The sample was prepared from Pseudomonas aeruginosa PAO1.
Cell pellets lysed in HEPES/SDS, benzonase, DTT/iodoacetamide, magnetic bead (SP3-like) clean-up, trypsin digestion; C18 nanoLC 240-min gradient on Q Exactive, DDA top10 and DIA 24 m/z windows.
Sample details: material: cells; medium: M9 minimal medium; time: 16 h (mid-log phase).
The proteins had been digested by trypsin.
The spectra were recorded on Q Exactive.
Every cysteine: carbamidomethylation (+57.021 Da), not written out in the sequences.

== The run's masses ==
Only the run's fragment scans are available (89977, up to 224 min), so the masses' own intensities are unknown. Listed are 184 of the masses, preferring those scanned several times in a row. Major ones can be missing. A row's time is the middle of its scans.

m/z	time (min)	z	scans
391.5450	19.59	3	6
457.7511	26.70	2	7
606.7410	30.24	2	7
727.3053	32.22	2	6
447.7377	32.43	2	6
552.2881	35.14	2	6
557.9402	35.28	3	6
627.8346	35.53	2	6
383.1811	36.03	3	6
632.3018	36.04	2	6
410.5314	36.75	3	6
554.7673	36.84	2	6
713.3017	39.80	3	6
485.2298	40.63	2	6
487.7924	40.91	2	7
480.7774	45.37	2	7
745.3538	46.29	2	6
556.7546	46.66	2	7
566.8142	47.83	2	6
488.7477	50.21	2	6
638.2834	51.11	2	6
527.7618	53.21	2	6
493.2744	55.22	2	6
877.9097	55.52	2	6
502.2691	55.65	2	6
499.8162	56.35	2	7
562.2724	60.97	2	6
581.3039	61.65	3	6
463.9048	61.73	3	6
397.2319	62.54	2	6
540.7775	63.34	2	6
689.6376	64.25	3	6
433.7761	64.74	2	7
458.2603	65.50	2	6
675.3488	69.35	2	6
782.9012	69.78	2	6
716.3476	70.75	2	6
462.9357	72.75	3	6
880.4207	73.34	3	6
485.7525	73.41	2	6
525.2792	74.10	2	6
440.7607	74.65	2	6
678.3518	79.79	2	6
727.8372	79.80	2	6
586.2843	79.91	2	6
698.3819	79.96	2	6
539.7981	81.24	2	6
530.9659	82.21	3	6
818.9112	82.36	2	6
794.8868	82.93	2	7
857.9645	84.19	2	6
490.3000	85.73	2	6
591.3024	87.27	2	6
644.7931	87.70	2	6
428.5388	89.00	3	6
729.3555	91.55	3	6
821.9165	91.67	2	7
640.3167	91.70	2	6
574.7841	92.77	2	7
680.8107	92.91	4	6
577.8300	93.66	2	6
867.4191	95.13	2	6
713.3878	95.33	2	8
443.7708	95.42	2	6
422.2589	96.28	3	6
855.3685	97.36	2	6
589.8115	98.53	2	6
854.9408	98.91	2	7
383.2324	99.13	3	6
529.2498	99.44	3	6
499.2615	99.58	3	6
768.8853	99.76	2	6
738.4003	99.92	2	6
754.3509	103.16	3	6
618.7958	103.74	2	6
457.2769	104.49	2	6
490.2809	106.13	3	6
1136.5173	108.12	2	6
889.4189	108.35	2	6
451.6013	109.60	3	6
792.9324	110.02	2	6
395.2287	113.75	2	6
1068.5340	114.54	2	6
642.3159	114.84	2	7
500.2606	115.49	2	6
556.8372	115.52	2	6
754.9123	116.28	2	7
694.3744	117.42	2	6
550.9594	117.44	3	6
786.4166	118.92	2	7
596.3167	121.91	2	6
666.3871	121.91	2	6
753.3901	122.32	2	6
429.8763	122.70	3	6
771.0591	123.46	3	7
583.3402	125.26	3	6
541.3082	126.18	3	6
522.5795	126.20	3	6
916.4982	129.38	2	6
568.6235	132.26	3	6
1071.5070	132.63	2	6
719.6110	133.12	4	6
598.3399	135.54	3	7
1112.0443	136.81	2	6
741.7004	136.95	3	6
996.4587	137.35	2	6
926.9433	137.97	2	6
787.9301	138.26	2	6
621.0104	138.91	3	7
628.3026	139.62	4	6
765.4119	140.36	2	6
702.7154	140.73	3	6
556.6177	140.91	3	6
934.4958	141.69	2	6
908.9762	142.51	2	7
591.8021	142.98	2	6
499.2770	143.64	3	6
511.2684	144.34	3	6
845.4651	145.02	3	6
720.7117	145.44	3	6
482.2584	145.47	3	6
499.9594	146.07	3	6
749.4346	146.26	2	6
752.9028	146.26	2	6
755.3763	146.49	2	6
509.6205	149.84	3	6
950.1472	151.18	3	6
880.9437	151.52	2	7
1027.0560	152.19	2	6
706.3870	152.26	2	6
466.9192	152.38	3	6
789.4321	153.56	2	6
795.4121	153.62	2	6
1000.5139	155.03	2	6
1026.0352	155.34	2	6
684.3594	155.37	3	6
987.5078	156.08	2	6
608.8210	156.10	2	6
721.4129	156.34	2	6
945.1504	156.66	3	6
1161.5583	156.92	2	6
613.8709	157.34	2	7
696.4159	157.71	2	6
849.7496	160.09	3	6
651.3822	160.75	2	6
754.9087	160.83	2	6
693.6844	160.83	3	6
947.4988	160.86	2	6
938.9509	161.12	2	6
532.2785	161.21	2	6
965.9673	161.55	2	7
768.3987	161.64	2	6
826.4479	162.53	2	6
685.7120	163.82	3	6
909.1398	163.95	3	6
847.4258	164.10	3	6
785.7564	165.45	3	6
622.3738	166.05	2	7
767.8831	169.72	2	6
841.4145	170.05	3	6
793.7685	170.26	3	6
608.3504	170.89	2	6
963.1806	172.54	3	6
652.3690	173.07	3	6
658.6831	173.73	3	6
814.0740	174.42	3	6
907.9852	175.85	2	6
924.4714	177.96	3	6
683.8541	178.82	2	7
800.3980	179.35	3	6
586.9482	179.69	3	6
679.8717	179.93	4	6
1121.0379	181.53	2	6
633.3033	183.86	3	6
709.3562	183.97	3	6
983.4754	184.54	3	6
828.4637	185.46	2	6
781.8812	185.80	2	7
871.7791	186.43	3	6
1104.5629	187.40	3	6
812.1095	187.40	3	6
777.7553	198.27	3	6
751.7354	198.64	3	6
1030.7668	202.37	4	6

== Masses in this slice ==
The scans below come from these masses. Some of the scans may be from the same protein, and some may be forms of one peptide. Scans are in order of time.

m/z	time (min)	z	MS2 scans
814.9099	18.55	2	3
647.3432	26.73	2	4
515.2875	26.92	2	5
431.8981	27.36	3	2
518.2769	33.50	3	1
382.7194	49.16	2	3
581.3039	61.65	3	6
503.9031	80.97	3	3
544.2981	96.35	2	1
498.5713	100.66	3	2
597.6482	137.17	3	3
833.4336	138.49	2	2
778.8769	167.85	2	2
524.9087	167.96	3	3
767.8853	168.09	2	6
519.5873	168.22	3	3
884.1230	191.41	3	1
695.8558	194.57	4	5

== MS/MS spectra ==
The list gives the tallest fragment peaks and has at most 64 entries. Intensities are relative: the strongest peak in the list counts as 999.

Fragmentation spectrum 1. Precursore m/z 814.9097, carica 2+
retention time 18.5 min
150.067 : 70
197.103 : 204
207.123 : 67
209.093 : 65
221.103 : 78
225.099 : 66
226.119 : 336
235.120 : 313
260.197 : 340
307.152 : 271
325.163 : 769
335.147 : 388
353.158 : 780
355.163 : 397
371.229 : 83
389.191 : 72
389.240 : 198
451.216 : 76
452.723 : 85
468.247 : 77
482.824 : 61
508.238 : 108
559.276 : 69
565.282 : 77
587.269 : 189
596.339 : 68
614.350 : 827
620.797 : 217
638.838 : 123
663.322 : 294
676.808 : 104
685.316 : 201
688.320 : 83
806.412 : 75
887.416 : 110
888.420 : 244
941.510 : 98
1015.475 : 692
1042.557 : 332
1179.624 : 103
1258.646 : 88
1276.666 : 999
Ion assignments: 260.197 is y2 | 389.240 is y3 | 614.350 is y5 | 941.510 is y8 | 1042.557 is y9 | 1179.624 is y10 | 1276.666 is y11 | 638.838 is y11(2+) | 353.158 is b4 | 587.269 is b6 | 688.320 is b7 | 887.416 is b9 | 1015.475 is b10 | 508.238 is b10(2+) | 620.797 is b12(2+) | 685.316 is b13(2+) | 371.229 is y3-H2O | 596.339 is y5-H2O | 1258.646 is y11-H2O | 335.147 is b4-H2O | 676.808 is b13-NH3(2+) | 325.163 is a4 | 559.276 is a6 | 197.103 is internal SH-CO | 207.123 is internal HP-CO | 225.099 is internal SH | 226.119 is internal QP | 235.120 is internal HP | 355.163 is internal PQE | 468.247 is internal PQEL | 663.322 is internal PHTAQQ
Likeliest peptide: GASHPHTAQQPQELK (0.99)
Protein: Large ribosomal subunit protein uL13 (rplM, Q9HVY2)

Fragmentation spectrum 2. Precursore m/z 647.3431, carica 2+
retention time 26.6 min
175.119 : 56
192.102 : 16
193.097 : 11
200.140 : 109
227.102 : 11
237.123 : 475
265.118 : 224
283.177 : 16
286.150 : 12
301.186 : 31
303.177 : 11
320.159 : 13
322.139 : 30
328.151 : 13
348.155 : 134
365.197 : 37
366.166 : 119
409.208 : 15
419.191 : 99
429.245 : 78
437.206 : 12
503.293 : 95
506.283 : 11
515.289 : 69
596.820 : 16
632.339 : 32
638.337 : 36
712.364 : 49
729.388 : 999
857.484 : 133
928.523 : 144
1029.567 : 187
Ion assignments: 175.119 is y1 | 303.177 is y2 | 503.293 is y4 | 632.339 is y5 | 729.388 is y6 | 365.197 is y6(2+) | 857.484 is y7 | 429.245 is y7(2+) | 928.523 is y8 | 1029.567 is y9 | 515.289 is y9(2+) | 596.820 is y10(2+) | 265.118 is b2 | 366.166 is b3 | 437.206 is b4 | 286.150 is y2-NH3 | 712.364 is y6-NH3 | 506.283 is y9-H2O(2+) | 348.155 is b3-H2O | 419.191 is b4-H2O | 237.123 is a2 | 409.208 is a4 | 638.337 is prec-H2O(2+) | 200.140 is internal AK | 227.102 is internal PE | 283.177 is internal TAK-H2O | 301.186 is internal TAK | 328.151 is internal PET
Likeliest peptide: TYTAKPETVQR (0.99)
Protein: Large ribosomal subunit protein uL13 (rplM, Q9HVY2)

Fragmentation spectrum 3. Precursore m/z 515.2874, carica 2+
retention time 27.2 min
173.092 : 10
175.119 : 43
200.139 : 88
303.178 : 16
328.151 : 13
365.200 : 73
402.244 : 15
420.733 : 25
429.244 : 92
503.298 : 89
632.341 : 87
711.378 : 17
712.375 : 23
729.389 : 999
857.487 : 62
Against scan 2, the neutral mass is about 264.11 Da lighter. Shared peaks include scan 2's y1, y2, y4, y5, y6, y6(2+), y7 and y7(2+). Shifted by that mass: that scan's b4 to 173.092 (b2 here).
Ion assignments: 175.119 is y1 | 303.178 is y2 | 402.244 is y3 | 503.298 is y4 | 632.341 is y5 | 729.389 is y6 | 365.200 is y6(2+) | 857.487 is y7 | 429.244 is y7(2+) | 173.092 is b2 | 711.378 is y6-H2O | 712.375 is y6-NH3 | 420.733 is y7-NH3(2+) | 200.139 is internal AK | 328.151 is internal PET
Likeliest peptide: TAKPETVQR (0.99)
Protein: Large ribosomal subunit protein uL13 (rplM, Q9HVY2)

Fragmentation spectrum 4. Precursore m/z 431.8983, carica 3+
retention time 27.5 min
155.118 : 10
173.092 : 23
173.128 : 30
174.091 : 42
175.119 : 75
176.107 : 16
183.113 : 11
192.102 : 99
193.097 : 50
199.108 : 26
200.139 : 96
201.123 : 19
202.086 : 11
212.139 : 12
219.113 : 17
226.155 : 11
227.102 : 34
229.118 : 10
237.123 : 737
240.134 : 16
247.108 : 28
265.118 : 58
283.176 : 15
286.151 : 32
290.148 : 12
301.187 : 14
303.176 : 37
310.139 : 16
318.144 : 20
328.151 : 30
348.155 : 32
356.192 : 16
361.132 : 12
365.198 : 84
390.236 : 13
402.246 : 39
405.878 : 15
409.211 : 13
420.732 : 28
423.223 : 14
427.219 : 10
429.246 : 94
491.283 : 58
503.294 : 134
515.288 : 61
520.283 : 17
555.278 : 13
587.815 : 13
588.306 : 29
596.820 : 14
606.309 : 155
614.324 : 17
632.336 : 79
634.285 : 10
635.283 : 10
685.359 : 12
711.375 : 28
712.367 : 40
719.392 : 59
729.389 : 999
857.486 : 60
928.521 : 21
Same neutral mass as scan 2, in a different charge state. Shared peaks include scan 2's y5, y6, y6(2+), y7, y7(2+), y8, y9(2+) and y10(2+).
Ion assignments: 175.119 is y1 | 303.176 is y2 | 402.246 is y3 | 503.294 is y4 | 632.336 is y5 | 729.389 is y6 | 365.198 is y6(2+) | 857.486 is y7 | 429.246 is y7(2+) | 928.521 is y8 | 515.288 is y9(2+) | 596.820 is y10(2+) | 265.118 is b2 | 286.151 is y2-NH3 | 614.324 is y5-H2O | 711.375 is y6-H2O | 712.367 is y6-NH3 | 356.192 is y6-H2O(2+) | 420.732 is y7-NH3(2+) | 587.815 is y10-H2O(2+) | 588.306 is y10-NH3(2+) | 247.108 is b2-H2O | 348.155 is b3-H2O | 237.123 is a2 | 173.092 is internal TA | 173.128 is internal TV-CO | 183.113 is internal TV-H2O | 199.108 is internal PE-CO | 200.139 is internal AK | 201.123 is internal TV | 226.155 is internal KP | 227.102 is internal PE | 283.176 is internal TAK-H2O | 301.187 is internal TAK | 310.139 is internal PET-H2O | 328.151 is internal PET | 427.219 is internal PETV | 555.278 is internal PETVQ
Likeliest peptide: TYTAKPETVQR (0.99)
Protein: Large ribosomal subunit protein uL13 (rplM, Q9HVY2)

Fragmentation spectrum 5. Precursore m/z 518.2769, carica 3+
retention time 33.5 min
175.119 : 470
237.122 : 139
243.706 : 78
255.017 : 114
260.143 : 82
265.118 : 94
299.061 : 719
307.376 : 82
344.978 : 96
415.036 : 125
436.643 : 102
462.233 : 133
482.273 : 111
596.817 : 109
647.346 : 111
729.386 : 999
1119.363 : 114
Compared with scan 4, this peptide measures about 259.14 Da heavier. Recurring here: scan 4's y1, y6 and y10(2+).
Ion assignments: 175.119 is y1 | 729.386 is y6 | 596.817 is y10(2+) | 647.346 is y11(2+) | 260.143 is b2 | 237.122 is internal TY-CO | 265.118 is internal TY
Likeliest peptide: MKTYTAKPETVQR (0.90)
Protein: Large ribosomal subunit protein uL13 (rplM, Q9HVY2)

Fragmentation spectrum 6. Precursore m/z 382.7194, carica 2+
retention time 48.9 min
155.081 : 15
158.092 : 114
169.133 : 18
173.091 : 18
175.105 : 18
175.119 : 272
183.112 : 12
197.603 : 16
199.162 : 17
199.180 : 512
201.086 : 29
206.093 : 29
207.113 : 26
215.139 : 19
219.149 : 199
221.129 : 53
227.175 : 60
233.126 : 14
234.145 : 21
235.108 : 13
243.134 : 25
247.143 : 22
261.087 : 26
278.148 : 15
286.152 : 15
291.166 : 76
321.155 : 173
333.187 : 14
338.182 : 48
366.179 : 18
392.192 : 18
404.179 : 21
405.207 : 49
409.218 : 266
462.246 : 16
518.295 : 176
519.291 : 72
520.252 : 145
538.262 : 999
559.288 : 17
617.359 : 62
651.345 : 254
Ion assignments: 234.145 is y2 | 291.166 is y3 | 405.207 is y4 | 518.295 is y5 | 617.359 is y6 | 247.143 is b2 | 219.149 is a2
Likeliest peptide: FVLNGSK (0.95)
Protein: Isovaleryl-CoA dehydrogenase, mitochondrial (liuA, Q9I296)

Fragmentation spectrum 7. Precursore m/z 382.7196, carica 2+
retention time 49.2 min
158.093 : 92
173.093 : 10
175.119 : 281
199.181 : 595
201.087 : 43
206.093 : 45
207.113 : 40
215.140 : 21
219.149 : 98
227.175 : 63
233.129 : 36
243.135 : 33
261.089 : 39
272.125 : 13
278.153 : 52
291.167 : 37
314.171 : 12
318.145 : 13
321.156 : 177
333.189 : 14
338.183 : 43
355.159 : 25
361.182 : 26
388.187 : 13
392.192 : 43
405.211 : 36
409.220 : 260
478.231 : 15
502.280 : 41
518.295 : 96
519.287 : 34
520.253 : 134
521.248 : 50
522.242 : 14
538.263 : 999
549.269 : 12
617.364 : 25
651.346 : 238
Same precursor as scan 6 and at about the same time. The peaks in common include scan 6's y3, y4, y5 and y6.
Ion assignments: 291.167 is y3 | 405.211 is y4 | 518.295 is y5 | 617.364 is y6 | 388.187 is y4-NH3 | 219.149 is a2
Likeliest peptide: FVLNGSK (0.85)
Protein: Isovaleryl-CoA dehydrogenase, mitochondrial (liuA, Q9I296)

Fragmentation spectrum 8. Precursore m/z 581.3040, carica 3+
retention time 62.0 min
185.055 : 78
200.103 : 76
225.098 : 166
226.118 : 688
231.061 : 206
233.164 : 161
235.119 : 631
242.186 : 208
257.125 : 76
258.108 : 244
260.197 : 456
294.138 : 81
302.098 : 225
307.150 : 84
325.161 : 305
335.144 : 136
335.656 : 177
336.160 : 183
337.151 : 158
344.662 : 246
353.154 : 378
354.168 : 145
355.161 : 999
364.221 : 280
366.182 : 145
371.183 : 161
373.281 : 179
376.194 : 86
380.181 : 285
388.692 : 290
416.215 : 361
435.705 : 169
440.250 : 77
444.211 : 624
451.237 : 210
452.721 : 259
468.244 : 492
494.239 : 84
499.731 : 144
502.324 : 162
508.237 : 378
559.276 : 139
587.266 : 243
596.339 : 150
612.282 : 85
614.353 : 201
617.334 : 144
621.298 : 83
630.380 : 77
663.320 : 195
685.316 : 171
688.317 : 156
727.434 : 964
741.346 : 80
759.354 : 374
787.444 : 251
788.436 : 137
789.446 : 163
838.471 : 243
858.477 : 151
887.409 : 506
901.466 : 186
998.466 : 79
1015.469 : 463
Against scan 1, the neutral mass is about 113.09 Da heavier. The peaks in common include that scan's b4, b6, b7, b9, b10, b10(2+) and b13(2+). Shifted by that mass: scan 1's y2 to 373.281 (y3 here), y3 to 502.324 (y4 here), y5 to 727.434 (y6 here).
Ion assignments: 260.197 is y2 | 373.281 is y3 | 502.324 is y4 | 630.380 is y5 | 727.434 is y6 | 364.221 is y6(2+) | 353.154 is b4 | 587.266 is b6 | 294.138 is b6(2+) | 688.317 is b7 | 344.662 is b7(2+) | 759.354 is b8 | 380.181 is b8(2+) | 887.409 is b9 | 444.211 is b9(2+) | 1015.469 is b10 | 508.237 is b10(2+) | 685.316 is b13(2+) | 242.186 is y2-H2O | 838.471 is y7-NH3 | 335.144 is b4-H2O | 335.656 is b7-H2O(2+) | 741.346 is b8-H2O | 612.282 is b12-NH3(2+) | 325.161 is a4 | 559.276 is a6 | 200.103 is internal AQ | 225.098 is internal SH | 226.118 is internal QP | 235.119 is internal HP | 257.125 is internal QQ | 258.108 is internal QE | 337.151 is internal PQE-H2O | 355.161 is internal PQE | 468.244 is internal PQEL | 596.339 is internal PQELK | 663.320 is internal PHTAQQ
Likeliest peptide: GASHPHTAQQPQELKI (0.99)
Protein: Large ribosomal subunit protein uL13 (rplM, Q9HVY2)

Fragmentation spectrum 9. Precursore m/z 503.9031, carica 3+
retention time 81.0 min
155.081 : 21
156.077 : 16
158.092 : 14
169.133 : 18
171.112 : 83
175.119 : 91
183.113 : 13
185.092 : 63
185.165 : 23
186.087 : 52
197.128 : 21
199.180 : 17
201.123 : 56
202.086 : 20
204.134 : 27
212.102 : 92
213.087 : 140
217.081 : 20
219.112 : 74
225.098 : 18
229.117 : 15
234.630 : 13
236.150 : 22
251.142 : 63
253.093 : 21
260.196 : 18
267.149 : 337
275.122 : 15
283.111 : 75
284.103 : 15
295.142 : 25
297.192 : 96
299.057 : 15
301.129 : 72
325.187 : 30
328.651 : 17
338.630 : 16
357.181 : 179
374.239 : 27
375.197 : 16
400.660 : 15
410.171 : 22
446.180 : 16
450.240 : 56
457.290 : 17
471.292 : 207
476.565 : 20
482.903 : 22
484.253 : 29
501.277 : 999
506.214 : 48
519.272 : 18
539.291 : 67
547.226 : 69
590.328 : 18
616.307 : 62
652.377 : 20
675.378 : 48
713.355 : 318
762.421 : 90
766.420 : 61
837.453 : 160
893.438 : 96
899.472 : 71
Ion assignments: 260.196 is y2 | 374.239 is y4 | 471.292 is y5 | 236.150 is y5(2+) | 675.378 is y7 | 762.421 is y8 | 899.472 is y9 | 450.240 is y9(2+) | 410.171 is b3-CH4SO | 547.226 is b4-CH4SO | 283.111 is a2
Likeliest peptide: M[+15.9949]YYHHSGFPGGIK (0.90)
Protein: Large ribosomal subunit protein uL13 (rplM, Q9HVY2)

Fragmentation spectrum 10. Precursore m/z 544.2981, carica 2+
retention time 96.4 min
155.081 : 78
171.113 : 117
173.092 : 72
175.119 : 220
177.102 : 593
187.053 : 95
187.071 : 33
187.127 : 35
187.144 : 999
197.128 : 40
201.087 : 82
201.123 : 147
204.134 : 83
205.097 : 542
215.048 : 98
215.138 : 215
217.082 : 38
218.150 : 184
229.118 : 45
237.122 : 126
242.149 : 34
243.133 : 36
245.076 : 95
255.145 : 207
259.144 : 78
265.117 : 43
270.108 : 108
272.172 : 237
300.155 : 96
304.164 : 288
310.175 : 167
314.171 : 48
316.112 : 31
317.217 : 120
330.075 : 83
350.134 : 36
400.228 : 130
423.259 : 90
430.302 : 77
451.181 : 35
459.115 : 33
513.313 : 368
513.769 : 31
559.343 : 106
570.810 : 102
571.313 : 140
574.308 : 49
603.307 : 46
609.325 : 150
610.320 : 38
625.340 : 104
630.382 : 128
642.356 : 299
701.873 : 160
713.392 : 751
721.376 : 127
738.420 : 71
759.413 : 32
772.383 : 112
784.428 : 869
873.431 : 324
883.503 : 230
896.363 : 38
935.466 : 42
Ion assignments: 175.119 is y1 | 272.172 is y2 | 400.228 is y3 | 513.313 is y4 | 642.356 is y5 | 713.392 is y6 | 784.428 is y7 | 883.503 is y8 | 205.097 is b2 | 304.164 is b3 | 255.145 is y2-NH3 | 177.102 is a2 | 171.113 is internal VA | 173.092 is internal AE-CO | 201.087 is internal AE | 242.149 is internal LQ | 243.133 is internal EL | 314.171 is internal AEL
Likeliest peptide: GFVAAELQPR (0.99)
Protein: Isovaleryl-CoA dehydrogenase, mitochondrial (liuA, Q9I296)
Another precursor seems to contribute: TLTYGELYK (2+), giving 215.138 is b2 | 310.175 is y2 | 423.259 is y3 | 609.325 is y5 | 772.383 is y6 | 873.431 is y7

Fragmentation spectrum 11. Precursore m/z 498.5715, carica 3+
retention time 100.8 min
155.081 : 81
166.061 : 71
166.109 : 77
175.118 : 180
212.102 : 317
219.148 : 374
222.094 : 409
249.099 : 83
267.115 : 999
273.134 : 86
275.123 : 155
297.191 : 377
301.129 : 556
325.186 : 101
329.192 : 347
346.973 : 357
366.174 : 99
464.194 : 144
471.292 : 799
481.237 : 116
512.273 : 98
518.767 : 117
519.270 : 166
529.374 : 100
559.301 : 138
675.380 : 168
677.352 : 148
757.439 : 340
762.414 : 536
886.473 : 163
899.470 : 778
Relative to scan 9, the neutral mass is about 15.99 Da lighter. Recurring here: that scan's y5, y7, y8 and y9.
Ion assignments: 471.292 is y5 | 675.380 is y7 | 762.414 is y8 | 899.470 is y9 | 518.767 is y10(2+) | 267.115 is a2 | 155.081 is internal PG | 212.102 is internal PGG | 273.134 is internal YH-CO | 275.123 is internal HH | 301.129 is internal YH | 325.186 is internal PGGI | 464.194 is internal YYH
Likeliest peptide: MYYHHSGFPGGIK (0.90)
Protein: Large ribosomal subunit protein uL13 (rplM, Q9HVY2)
Another precursor seems to contribute: VFPEHEVVMVPGR (3+), giving 175.118 is y1 | 329.192 is y3 | 559.301 is y5 | 757.439 is y7 | 886.473 is y8

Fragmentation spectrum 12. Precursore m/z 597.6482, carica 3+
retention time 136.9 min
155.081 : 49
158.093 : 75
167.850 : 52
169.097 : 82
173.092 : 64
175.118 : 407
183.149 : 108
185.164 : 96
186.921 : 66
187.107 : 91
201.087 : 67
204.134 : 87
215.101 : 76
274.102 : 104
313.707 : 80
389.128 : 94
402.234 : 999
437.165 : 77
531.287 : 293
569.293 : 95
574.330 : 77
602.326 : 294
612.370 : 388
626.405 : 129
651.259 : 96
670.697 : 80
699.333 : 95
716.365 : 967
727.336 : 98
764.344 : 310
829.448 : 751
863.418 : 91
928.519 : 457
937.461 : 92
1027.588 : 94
Ion assignments: 175.118 is y1 | 531.287 is y4 | 602.326 is y5 | 716.365 is y6 | 829.448 is y7 | 928.519 is y8 | 1027.588 is y9 | 215.101 is b2 | 651.259 is b6 | 764.344 is b7 | 863.418 is b8 | 158.093 is y1-NH3 | 699.333 is y6-NH3 | 187.107 is a2 | 173.092 is internal AE-CO | 201.087 is internal AE | 274.102 is internal DTG | 389.128 is internal DTGD | 437.165 is internal TGDY
Likeliest peptide: VDTGDYIVVINAEQVR (0.99)
Protein: Large ribosomal subunit protein uL13 (rplM, Q9HVY2)

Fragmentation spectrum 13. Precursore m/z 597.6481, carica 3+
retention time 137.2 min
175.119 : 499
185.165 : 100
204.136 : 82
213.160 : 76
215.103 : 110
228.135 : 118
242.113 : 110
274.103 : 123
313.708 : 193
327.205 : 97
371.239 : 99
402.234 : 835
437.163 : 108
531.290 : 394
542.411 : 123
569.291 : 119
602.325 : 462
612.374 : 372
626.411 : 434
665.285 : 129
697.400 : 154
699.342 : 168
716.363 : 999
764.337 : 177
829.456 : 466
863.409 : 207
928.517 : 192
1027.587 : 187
Same precursor as scan 12 and at about the same time. Shared peaks include that scan's b8, y1, y4, y5, y6, y7, y8 and y9.
Ion assignments: 175.119 is y1 | 531.290 is y4 | 602.325 is y5 | 716.363 is y6 | 829.456 is y7 | 928.517 is y8 | 1027.587 is y9 | 215.103 is b2 | 764.337 is b7 | 863.409 is b8 | 699.342 is y6-NH3 | 185.165 is internal IV-CO | 213.160 is internal IV | 228.135 is internal IN | 274.103 is internal DTG | 327.205 is internal VIN | 437.163 is internal TGDY
Likeliest peptide: VDTGDYIVVINAEQVR (0.99)
Protein: Large ribosomal subunit protein uL13 (rplM, Q9HVY2)

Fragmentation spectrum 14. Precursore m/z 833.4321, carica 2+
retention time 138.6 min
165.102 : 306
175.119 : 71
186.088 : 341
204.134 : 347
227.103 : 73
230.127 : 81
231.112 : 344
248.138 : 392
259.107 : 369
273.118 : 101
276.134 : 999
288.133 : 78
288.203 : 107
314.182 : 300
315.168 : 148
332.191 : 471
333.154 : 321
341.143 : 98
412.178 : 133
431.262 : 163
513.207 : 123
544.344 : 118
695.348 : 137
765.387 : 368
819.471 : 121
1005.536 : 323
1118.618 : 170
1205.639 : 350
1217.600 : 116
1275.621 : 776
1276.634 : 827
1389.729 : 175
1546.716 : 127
Ion assignments: 204.134 is y2 | 332.191 is y3 | 431.262 is y4 | 544.344 is y5 | 819.471 is y7 | 1005.536 is y9 | 1118.618 is y10 | 1205.639 is y11 | 276.134 is b2 | 333.154 is b3 | 314.182 is y3-H2O | 315.168 is y3-NH3 | 259.107 is b2-NH3 | 1217.600 is b11-H2O | 248.138 is a2 | 186.088 is internal GQ | 273.118 is internal GQS
Likeliest peptide: QFGQSIGEFQLVQGK (0.99)
Protein: Isovaleryl-CoA dehydrogenase, mitochondrial (liuA, Q9I296)

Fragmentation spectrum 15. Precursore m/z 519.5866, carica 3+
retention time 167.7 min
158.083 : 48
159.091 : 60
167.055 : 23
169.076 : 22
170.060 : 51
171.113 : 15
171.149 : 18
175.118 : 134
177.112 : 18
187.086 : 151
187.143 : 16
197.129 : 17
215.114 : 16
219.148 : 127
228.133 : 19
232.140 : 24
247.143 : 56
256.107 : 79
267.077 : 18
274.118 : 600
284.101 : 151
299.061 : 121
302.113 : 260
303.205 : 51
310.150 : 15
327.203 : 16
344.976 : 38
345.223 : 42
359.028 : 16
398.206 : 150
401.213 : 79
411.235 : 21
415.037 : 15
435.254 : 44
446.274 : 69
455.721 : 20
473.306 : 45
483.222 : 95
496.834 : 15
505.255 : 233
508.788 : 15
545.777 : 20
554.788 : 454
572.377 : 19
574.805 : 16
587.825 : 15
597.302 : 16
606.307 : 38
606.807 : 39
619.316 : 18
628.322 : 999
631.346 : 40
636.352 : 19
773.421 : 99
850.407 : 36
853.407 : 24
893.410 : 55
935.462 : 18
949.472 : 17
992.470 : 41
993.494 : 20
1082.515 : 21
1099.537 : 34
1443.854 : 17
Ion assignments: 175.118 is y1 | 232.140 is y2 | 345.223 is y3 | 446.274 is y4 | 631.346 is y6 | 773.421 is y8 | 455.721 is y9(2+) | 505.255 is y10(2+) | 554.788 is y11(2+) | 628.322 is y12(2+) | 302.113 is b2 | 215.114 is y2-NH3 | 893.410 is y9-NH3 | 992.470 is y10-NH3 | 619.316 is y12-H2O(2+) | 284.101 is b2-H2O | 274.118 is a2 | 171.113 is internal LG | 219.148 is internal FV-CO | 247.143 is internal FV | 483.222 is internal FVVD[+21.9819] | 159.091 is W immonium
Likeliest peptide: DWFVVDAAGQTLGR with a sodium ion in place of a proton (+21.982 Da) (unlocalised) (0.90)
Protein: Large ribosomal subunit protein uL13 (rplM, Q9HVY2)

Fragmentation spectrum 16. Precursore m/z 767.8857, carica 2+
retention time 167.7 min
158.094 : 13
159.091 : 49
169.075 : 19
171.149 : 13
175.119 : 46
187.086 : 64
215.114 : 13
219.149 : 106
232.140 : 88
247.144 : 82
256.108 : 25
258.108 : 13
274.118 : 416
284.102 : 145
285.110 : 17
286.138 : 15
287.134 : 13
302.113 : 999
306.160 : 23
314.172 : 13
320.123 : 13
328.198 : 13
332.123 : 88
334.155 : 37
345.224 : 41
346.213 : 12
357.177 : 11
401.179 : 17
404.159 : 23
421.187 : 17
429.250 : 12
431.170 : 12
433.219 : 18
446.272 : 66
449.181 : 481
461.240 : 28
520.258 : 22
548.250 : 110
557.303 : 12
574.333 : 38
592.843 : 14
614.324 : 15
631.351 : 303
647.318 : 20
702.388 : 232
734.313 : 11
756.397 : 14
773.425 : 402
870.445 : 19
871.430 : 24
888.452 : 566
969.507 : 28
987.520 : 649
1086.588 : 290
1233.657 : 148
Against scan 15, this peptide measures about 21.98 Da lighter. Shared peaks include scan 15's b2, y1, y2, y3, y4, y6 and y8.
Ion assignments: 175.119 is y1 | 232.140 is y2 | 345.224 is y3 | 446.272 is y4 | 574.333 is y5 | 631.351 is y6 | 702.388 is y7 | 773.425 is y8 | 888.452 is y9 | 987.520 is y10 | 1086.588 is y11 | 1233.657 is y12 | 302.113 is b2 | 449.181 is b3 | 548.250 is b4 | 647.318 is b5 | 158.094 is y1-NH3 | 215.114 is y2-NH3 | 328.198 is y3-NH3 | 557.303 is y5-NH3 | 614.324 is y6-NH3 | 756.397 is y8-NH3 | 870.445 is y9-H2O | 871.430 is y9-NH3 | 969.507 is y10-H2O | 284.102 is b2-H2O | 431.170 is b3-H2O | 274.118 is a2 | 421.187 is a3 | 520.258 is a4 | 219.149 is internal FV-CO | 247.144 is internal FV | 258.108 is internal DAA | 286.138 is internal VDA | 287.134 is internal GQT | 306.160 is internal WF-CO | 314.172 is internal VVD | 334.155 is internal WF | 346.213 is internal FVV | 357.177 is internal VDAA | 461.240 is internal FVVD | 159.091 is W immonium
Likeliest peptide: DWFVVDAAGQTLGR (0.99)
Protein: Large ribosomal subunit protein uL13 (rplM, Q9HVY2)

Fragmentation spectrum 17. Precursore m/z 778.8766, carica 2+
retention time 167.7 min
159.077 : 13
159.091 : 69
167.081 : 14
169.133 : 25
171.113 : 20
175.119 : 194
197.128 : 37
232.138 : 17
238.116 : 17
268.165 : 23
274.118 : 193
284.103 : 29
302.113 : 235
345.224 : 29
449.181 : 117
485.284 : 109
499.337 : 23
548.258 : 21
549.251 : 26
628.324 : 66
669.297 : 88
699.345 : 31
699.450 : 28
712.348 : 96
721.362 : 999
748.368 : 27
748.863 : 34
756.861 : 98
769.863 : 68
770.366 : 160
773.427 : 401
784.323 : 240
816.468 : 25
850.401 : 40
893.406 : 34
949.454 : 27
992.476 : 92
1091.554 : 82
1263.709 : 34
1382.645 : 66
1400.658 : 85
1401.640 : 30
The same neutral mass as scan 15, in a different charge state and at about the same time. Shared peaks include scan 15's b2, y1, y2, y3, y8 and y12(2+).
Ion assignments: 175.119 is y1 | 232.138 is y2 | 345.224 is y3 | 773.427 is y8 | 628.324 is y12(2+) | 721.362 is y13(2+) | 302.113 is b2 | 449.181 is b3 | 784.323 is b6 | 1382.645 is b13 | 893.406 is y9-NH3 | 992.476 is y10-NH3 | 1091.554 is y11-NH3 | 284.103 is b2-H2O | 274.118 is a2 | 770.366 is prec-NH3(2+) | 171.113 is internal LG | 159.091 is W immonium
Likeliest peptide: DWFVVDAAGQTLGR plus a sodium ion in place of a proton (+21.982 Da), site not determined (0.90)
Protein: Large ribosomal subunit protein uL13 (rplM, Q9HVY2)

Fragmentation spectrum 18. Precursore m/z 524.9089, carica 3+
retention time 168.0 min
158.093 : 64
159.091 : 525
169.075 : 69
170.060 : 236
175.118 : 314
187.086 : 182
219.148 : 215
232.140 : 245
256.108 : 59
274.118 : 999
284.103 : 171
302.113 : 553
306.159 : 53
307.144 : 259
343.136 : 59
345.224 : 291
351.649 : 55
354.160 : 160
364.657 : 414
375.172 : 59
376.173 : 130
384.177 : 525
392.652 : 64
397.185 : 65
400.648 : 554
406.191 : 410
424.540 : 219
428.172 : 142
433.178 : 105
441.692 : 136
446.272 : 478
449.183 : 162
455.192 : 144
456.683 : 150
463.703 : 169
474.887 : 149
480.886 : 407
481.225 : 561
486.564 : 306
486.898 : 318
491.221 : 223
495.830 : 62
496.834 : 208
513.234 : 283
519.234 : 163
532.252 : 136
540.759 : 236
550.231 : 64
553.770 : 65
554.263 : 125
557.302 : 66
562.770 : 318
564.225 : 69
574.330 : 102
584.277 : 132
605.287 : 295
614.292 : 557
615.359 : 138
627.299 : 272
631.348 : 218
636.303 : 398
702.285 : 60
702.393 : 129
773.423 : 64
Against scan 16, this peptide measures about 37.95 Da heavier. Shared peaks include that scan's y1, y2, y3, y4, y5, y6, y7 and y8.
Ion assignments: 175.118 is y1 | 232.140 is y2 | 345.224 is y3 | 446.272 is y4 | 574.330 is y5 | 631.348 is y6 | 702.393 is y7 | 773.423 is y8 | 463.703 is y9(2+) | 513.234 is y10(2+) | 562.770 is y11(2+) | 636.303 is y12(2+) | 424.540 is y12(3+) | 486.564 is y13(3+) | 302.113 is b2 | 449.183 is b3 | 158.093 is y1-NH3 | 557.302 is y5-NH3 | 455.192 is y9-NH3(2+) | 553.770 is y11-H2O(2+) | 554.263 is y11-NH3(2+) | 627.299 is y12-H2O(2+) | 284.103 is b2-H2O | 274.118 is a2 | 519.234 is prec-NH3(3+) | 159.091 is W immonium | 486.898 is y13(3+) 13C
Likeliest peptide: DWFVVDAAGQTLGR plus a calcium ion in place of two protons (+37.947 Da), site not determined (0.90)
Protein: Large ribosomal subunit protein uL13 (rplM, Q9HVY2)

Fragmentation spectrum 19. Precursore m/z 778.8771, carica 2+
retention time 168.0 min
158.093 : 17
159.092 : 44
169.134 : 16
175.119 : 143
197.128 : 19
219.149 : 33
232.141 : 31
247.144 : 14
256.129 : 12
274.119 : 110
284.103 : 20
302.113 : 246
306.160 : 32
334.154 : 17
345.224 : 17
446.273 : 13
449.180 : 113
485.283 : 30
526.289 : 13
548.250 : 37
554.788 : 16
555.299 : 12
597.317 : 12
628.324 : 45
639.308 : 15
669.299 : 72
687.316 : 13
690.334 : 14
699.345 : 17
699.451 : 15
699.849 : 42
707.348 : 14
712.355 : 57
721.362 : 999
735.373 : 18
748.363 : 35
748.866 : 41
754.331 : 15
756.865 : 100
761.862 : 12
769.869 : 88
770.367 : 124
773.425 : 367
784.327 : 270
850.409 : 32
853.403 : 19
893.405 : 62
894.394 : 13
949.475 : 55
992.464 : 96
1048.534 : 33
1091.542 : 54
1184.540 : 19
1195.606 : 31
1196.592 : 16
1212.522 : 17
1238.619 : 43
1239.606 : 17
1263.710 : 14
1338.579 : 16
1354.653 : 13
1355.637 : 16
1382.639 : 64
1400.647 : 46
Same precursor as scan 17 and at about the same time. The peaks in common include that scan's b6, b13, y1, y2, y3, y8, y12(2+) and y13(2+).
Ion assignments: 175.119 is y1 | 232.141 is y2 | 345.224 is y3 | 446.273 is y4 | 773.425 is y8 | 554.788 is y11(2+) | 628.324 is y12(2+) | 721.362 is y13(2+) | 302.113 is b2 | 449.180 is b3 | 548.250 is b4 | 784.327 is b6 | 1212.522 is b11 | 1382.639 is b13 | 158.093 is y1-NH3 | 893.405 is y9-NH3 | 1091.542 is y11-NH3 | 1238.619 is y12-NH3 | 712.355 is y13-H2O(2+) | 284.103 is b2-H2O | 274.119 is a2 | 1184.540 is a11 | 769.869 is prec-H2O(2+) | 770.367 is prec-NH3(2+) | 219.149 is internal FV-CO | 247.144 is internal FV | 306.160 is internal WF-CO | 334.154 is internal WF | 159.092 is W immonium
Likeliest peptide: DWFVVDAAGQTLGR with a sodium ion in place of a proton (+21.982 Da) (unlocalised) (0.90)
Protein: Large ribosomal subunit protein uL13 (rplM, Q9HVY2)

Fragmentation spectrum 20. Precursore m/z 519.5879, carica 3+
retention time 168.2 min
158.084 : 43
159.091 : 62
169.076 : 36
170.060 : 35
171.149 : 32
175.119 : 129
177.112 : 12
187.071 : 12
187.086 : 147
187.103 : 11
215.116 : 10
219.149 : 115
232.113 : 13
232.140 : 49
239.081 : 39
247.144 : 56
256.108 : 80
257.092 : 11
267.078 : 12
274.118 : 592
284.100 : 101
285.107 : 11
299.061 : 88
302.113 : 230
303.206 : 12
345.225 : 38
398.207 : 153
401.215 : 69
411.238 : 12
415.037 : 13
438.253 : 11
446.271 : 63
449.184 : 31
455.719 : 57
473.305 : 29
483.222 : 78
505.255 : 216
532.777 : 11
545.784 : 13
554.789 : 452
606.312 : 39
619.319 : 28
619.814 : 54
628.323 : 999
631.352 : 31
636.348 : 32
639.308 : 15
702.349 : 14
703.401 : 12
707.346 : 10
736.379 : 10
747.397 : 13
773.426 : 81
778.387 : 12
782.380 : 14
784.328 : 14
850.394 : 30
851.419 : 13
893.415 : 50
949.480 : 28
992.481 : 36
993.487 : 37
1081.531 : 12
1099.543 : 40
Same neutral mass as scan 19, at another charge and at about the same time. Recurring here: scan 19's b6, y1, y2, y3, y4, y8, y11(2+) and y12(2+).
Ion assignments: 175.119 is y1 | 232.140 is y2 | 345.225 is y3 | 446.271 is y4 | 631.352 is y6 | 773.426 is y8 | 455.719 is y9(2+) | 505.255 is y10(2+) | 554.789 is y11(2+) | 628.323 is y12(2+) | 302.113 is b2 | 449.184 is b3 | 784.328 is b6 | 215.116 is y2-NH3 | 893.415 is y9-NH3 | 992.481 is y10-NH3 | 545.784 is y11-H2O(2+) | 619.319 is y12-H2O(2+) | 619.814 is y12-NH3(2+) | 284.100 is b2-H2O | 274.118 is a2 | 219.149 is internal FV-CO | 247.144 is internal FV | 483.222 is internal FVVD[+21.9819] | 159.091 is W immonium | 993.487 is y10-NH3 13C
Likeliest peptide: DWFVVDAAGQTLGR + a sodium ion in place of a proton (+21.982 Da) (site open) (0.90)
Protein: Large ribosomal subunit protein uL13 (rplM, Q9HVY2)

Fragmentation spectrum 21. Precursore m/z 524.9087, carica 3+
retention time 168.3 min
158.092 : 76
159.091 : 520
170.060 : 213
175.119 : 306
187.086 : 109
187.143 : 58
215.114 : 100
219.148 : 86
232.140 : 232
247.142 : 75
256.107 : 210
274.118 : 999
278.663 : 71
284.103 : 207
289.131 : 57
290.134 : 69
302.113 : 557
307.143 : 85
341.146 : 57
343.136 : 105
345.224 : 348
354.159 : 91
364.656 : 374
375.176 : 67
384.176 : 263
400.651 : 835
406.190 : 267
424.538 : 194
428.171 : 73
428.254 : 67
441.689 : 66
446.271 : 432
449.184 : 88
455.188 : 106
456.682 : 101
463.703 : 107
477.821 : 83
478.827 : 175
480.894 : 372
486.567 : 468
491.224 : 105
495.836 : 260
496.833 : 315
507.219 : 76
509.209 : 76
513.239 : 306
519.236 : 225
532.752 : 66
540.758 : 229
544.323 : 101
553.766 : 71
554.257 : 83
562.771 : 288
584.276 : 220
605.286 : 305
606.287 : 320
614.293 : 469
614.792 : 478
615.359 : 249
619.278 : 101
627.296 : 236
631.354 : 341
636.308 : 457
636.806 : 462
Same precursor as scan 18 and at about the same time. Shared peaks include that scan's y4, y6, y9(2+), y10(2+), y11(2+), y12(2+), y12(3+) and y13(3+).
Ion assignments: 175.119 is y1 | 232.140 is y2 | 345.224 is y3 | 446.271 is y4 | 631.354 is y6 | 463.703 is y9(2+) | 513.239 is y10(2+) | 562.771 is y11(2+) | 636.308 is y12(2+) | 424.538 is y12(3+) | 486.567 is y13(3+) | 302.113 is b2 | 449.184 is b3 | 158.092 is y1-NH3 | 215.114 is y2-NH3 | 278.663 is y5-H2O(2+) | 455.188 is y9-NH3(2+) | 553.766 is y11-H2O(2+) | 554.257 is y11-NH3(2+) | 627.296 is y12-H2O(2+) | 284.103 is b2-H2O | 274.118 is a2 | 519.236 is prec-NH3(3+) | 219.148 is internal FV-CO | 247.142 is internal FV | 159.091 is W immonium | 636.806 is y12(2+) 13C
Likeliest peptide: DWFVVDAAGQTLGR with a calcium ion in place of two protons (+37.947 Da); the site is not settled (0.90)
Protein: Large ribosomal subunit protein uL13 (rplM, Q9HVY2)

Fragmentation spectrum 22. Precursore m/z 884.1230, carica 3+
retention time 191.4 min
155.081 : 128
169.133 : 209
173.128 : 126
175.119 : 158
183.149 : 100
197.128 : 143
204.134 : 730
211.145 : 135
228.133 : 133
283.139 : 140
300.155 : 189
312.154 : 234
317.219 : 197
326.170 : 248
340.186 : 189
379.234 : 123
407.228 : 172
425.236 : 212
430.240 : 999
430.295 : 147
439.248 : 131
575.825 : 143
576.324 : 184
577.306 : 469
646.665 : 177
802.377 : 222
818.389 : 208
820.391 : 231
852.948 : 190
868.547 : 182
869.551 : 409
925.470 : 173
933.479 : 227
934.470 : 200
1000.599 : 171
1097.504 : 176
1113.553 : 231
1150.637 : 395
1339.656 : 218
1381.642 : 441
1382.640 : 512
Ion assignments: 175.119 is y1 | 430.240 is y4 | 577.306 is y5 | 820.391 is y7 | 933.479 is y8 | 1381.642 is y13 | 802.377 is b8 | 155.081 is b2-H2O | 283.139 is b3-H2O | 228.133 is internal LGG | 300.155 is internal ALD | 1382.640 is y13 13C
Likeliest peptide: ATQMALDAIQILGGNGYINEFPTGR (0.90)
Protein: Isovaleryl-CoA dehydrogenase, mitochondrial (liuA, Q9I296)

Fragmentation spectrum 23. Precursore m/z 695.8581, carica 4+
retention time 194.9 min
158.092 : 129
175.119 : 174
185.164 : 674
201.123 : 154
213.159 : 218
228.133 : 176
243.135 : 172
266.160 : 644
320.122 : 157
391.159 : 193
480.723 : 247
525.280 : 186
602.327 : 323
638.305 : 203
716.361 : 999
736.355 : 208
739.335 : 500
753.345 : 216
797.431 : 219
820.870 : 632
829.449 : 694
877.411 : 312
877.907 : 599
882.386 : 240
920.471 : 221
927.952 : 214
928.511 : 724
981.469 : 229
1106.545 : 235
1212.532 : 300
Compared with scan 12, the neutral mass is about 989.48 Da heavier. Shared peaks include scan 12's y1, y5, y6, y7 and y8.
Ion assignments: 175.119 is y1 | 602.327 is y5 | 716.361 is y6 | 829.449 is y7 | 928.511 is y8 | 266.160 is b2 | 739.335 is b13(2+) | 820.870 is b14(2+) | 877.411 is b15(2+) | 158.092 is y1-NH3 | 185.164 is internal IV-CO | 213.159 is internal IV | 228.133 is internal IN | 877.907 is b15(2+) 13C
Likeliest peptide: HKPEYTPHVDTGDYIVVINAEQVR (0.90)
Protein: Large ribosomal subunit protein uL13 (rplM, Q9HVY2)

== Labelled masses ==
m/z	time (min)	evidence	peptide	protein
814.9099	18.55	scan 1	GASHPHTAQQPQELK	rplM
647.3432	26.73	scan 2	TYTAKPETVQR	rplM
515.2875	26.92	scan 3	TAKPETVQR	rplM
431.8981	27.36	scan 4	TYTAKPETVQR	rplM
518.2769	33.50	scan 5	MKTYTAKPETVQR	rplM
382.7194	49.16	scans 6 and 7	FVLNGSK	liuA
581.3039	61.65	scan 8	GASHPHTAQQPQELKI	rplM
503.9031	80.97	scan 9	M[+15.9949]YYHHSGFPGGIK	rplM
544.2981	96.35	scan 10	GFVAAELQPR	liuA
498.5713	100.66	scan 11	MYYHHSGFPGGIK	rplM
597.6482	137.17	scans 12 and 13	VDTGDYIVVINAEQVR	rplM
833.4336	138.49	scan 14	QFGQSIGEFQLVQGK	liuA
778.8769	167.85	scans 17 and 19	DWFVVDAAGQTLGR, carrying a sodium ion in place of a proton (+21.982 Da) at an undetermined site	rplM
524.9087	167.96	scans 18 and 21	DWFVVDAAGQTLGR + a calcium ion in place of two protons (+37.947 Da) (site open)	rplM
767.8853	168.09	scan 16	DWFVVDAAGQTLGR	rplM
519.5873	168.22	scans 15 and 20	DWFVVDAAGQTLGR with a sodium ion in place of a proton (+21.982 Da); the site is not settled	rplM
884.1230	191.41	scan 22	ATQMALDAIQILGGNGYINEFPTGR	liuA
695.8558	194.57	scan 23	HKPEYTPHVDTGDYIVVINAEQVR	rplM

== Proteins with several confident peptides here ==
- Scans 1, 2, 3, 4, 5, 8, 9, 11, 12, 13, 15, 16, 17, 18, 19, 20, 21 and 23: 9 peptides of Large ribosomal subunit protein uL13 (rplM, Q9HVY2). These scans cover residues 1-27, 40-63, 73-85 and 127-142 of its 142 residues.
- Scans 6, 7, 10, 14 and 22: 4 peptides of Isovaleryl-CoA dehydrogenase, mitochondrial (liuA, Q9I296). These scans cover residues 23-32, 153-159, 275-289 and 332-356 of its 387 residues.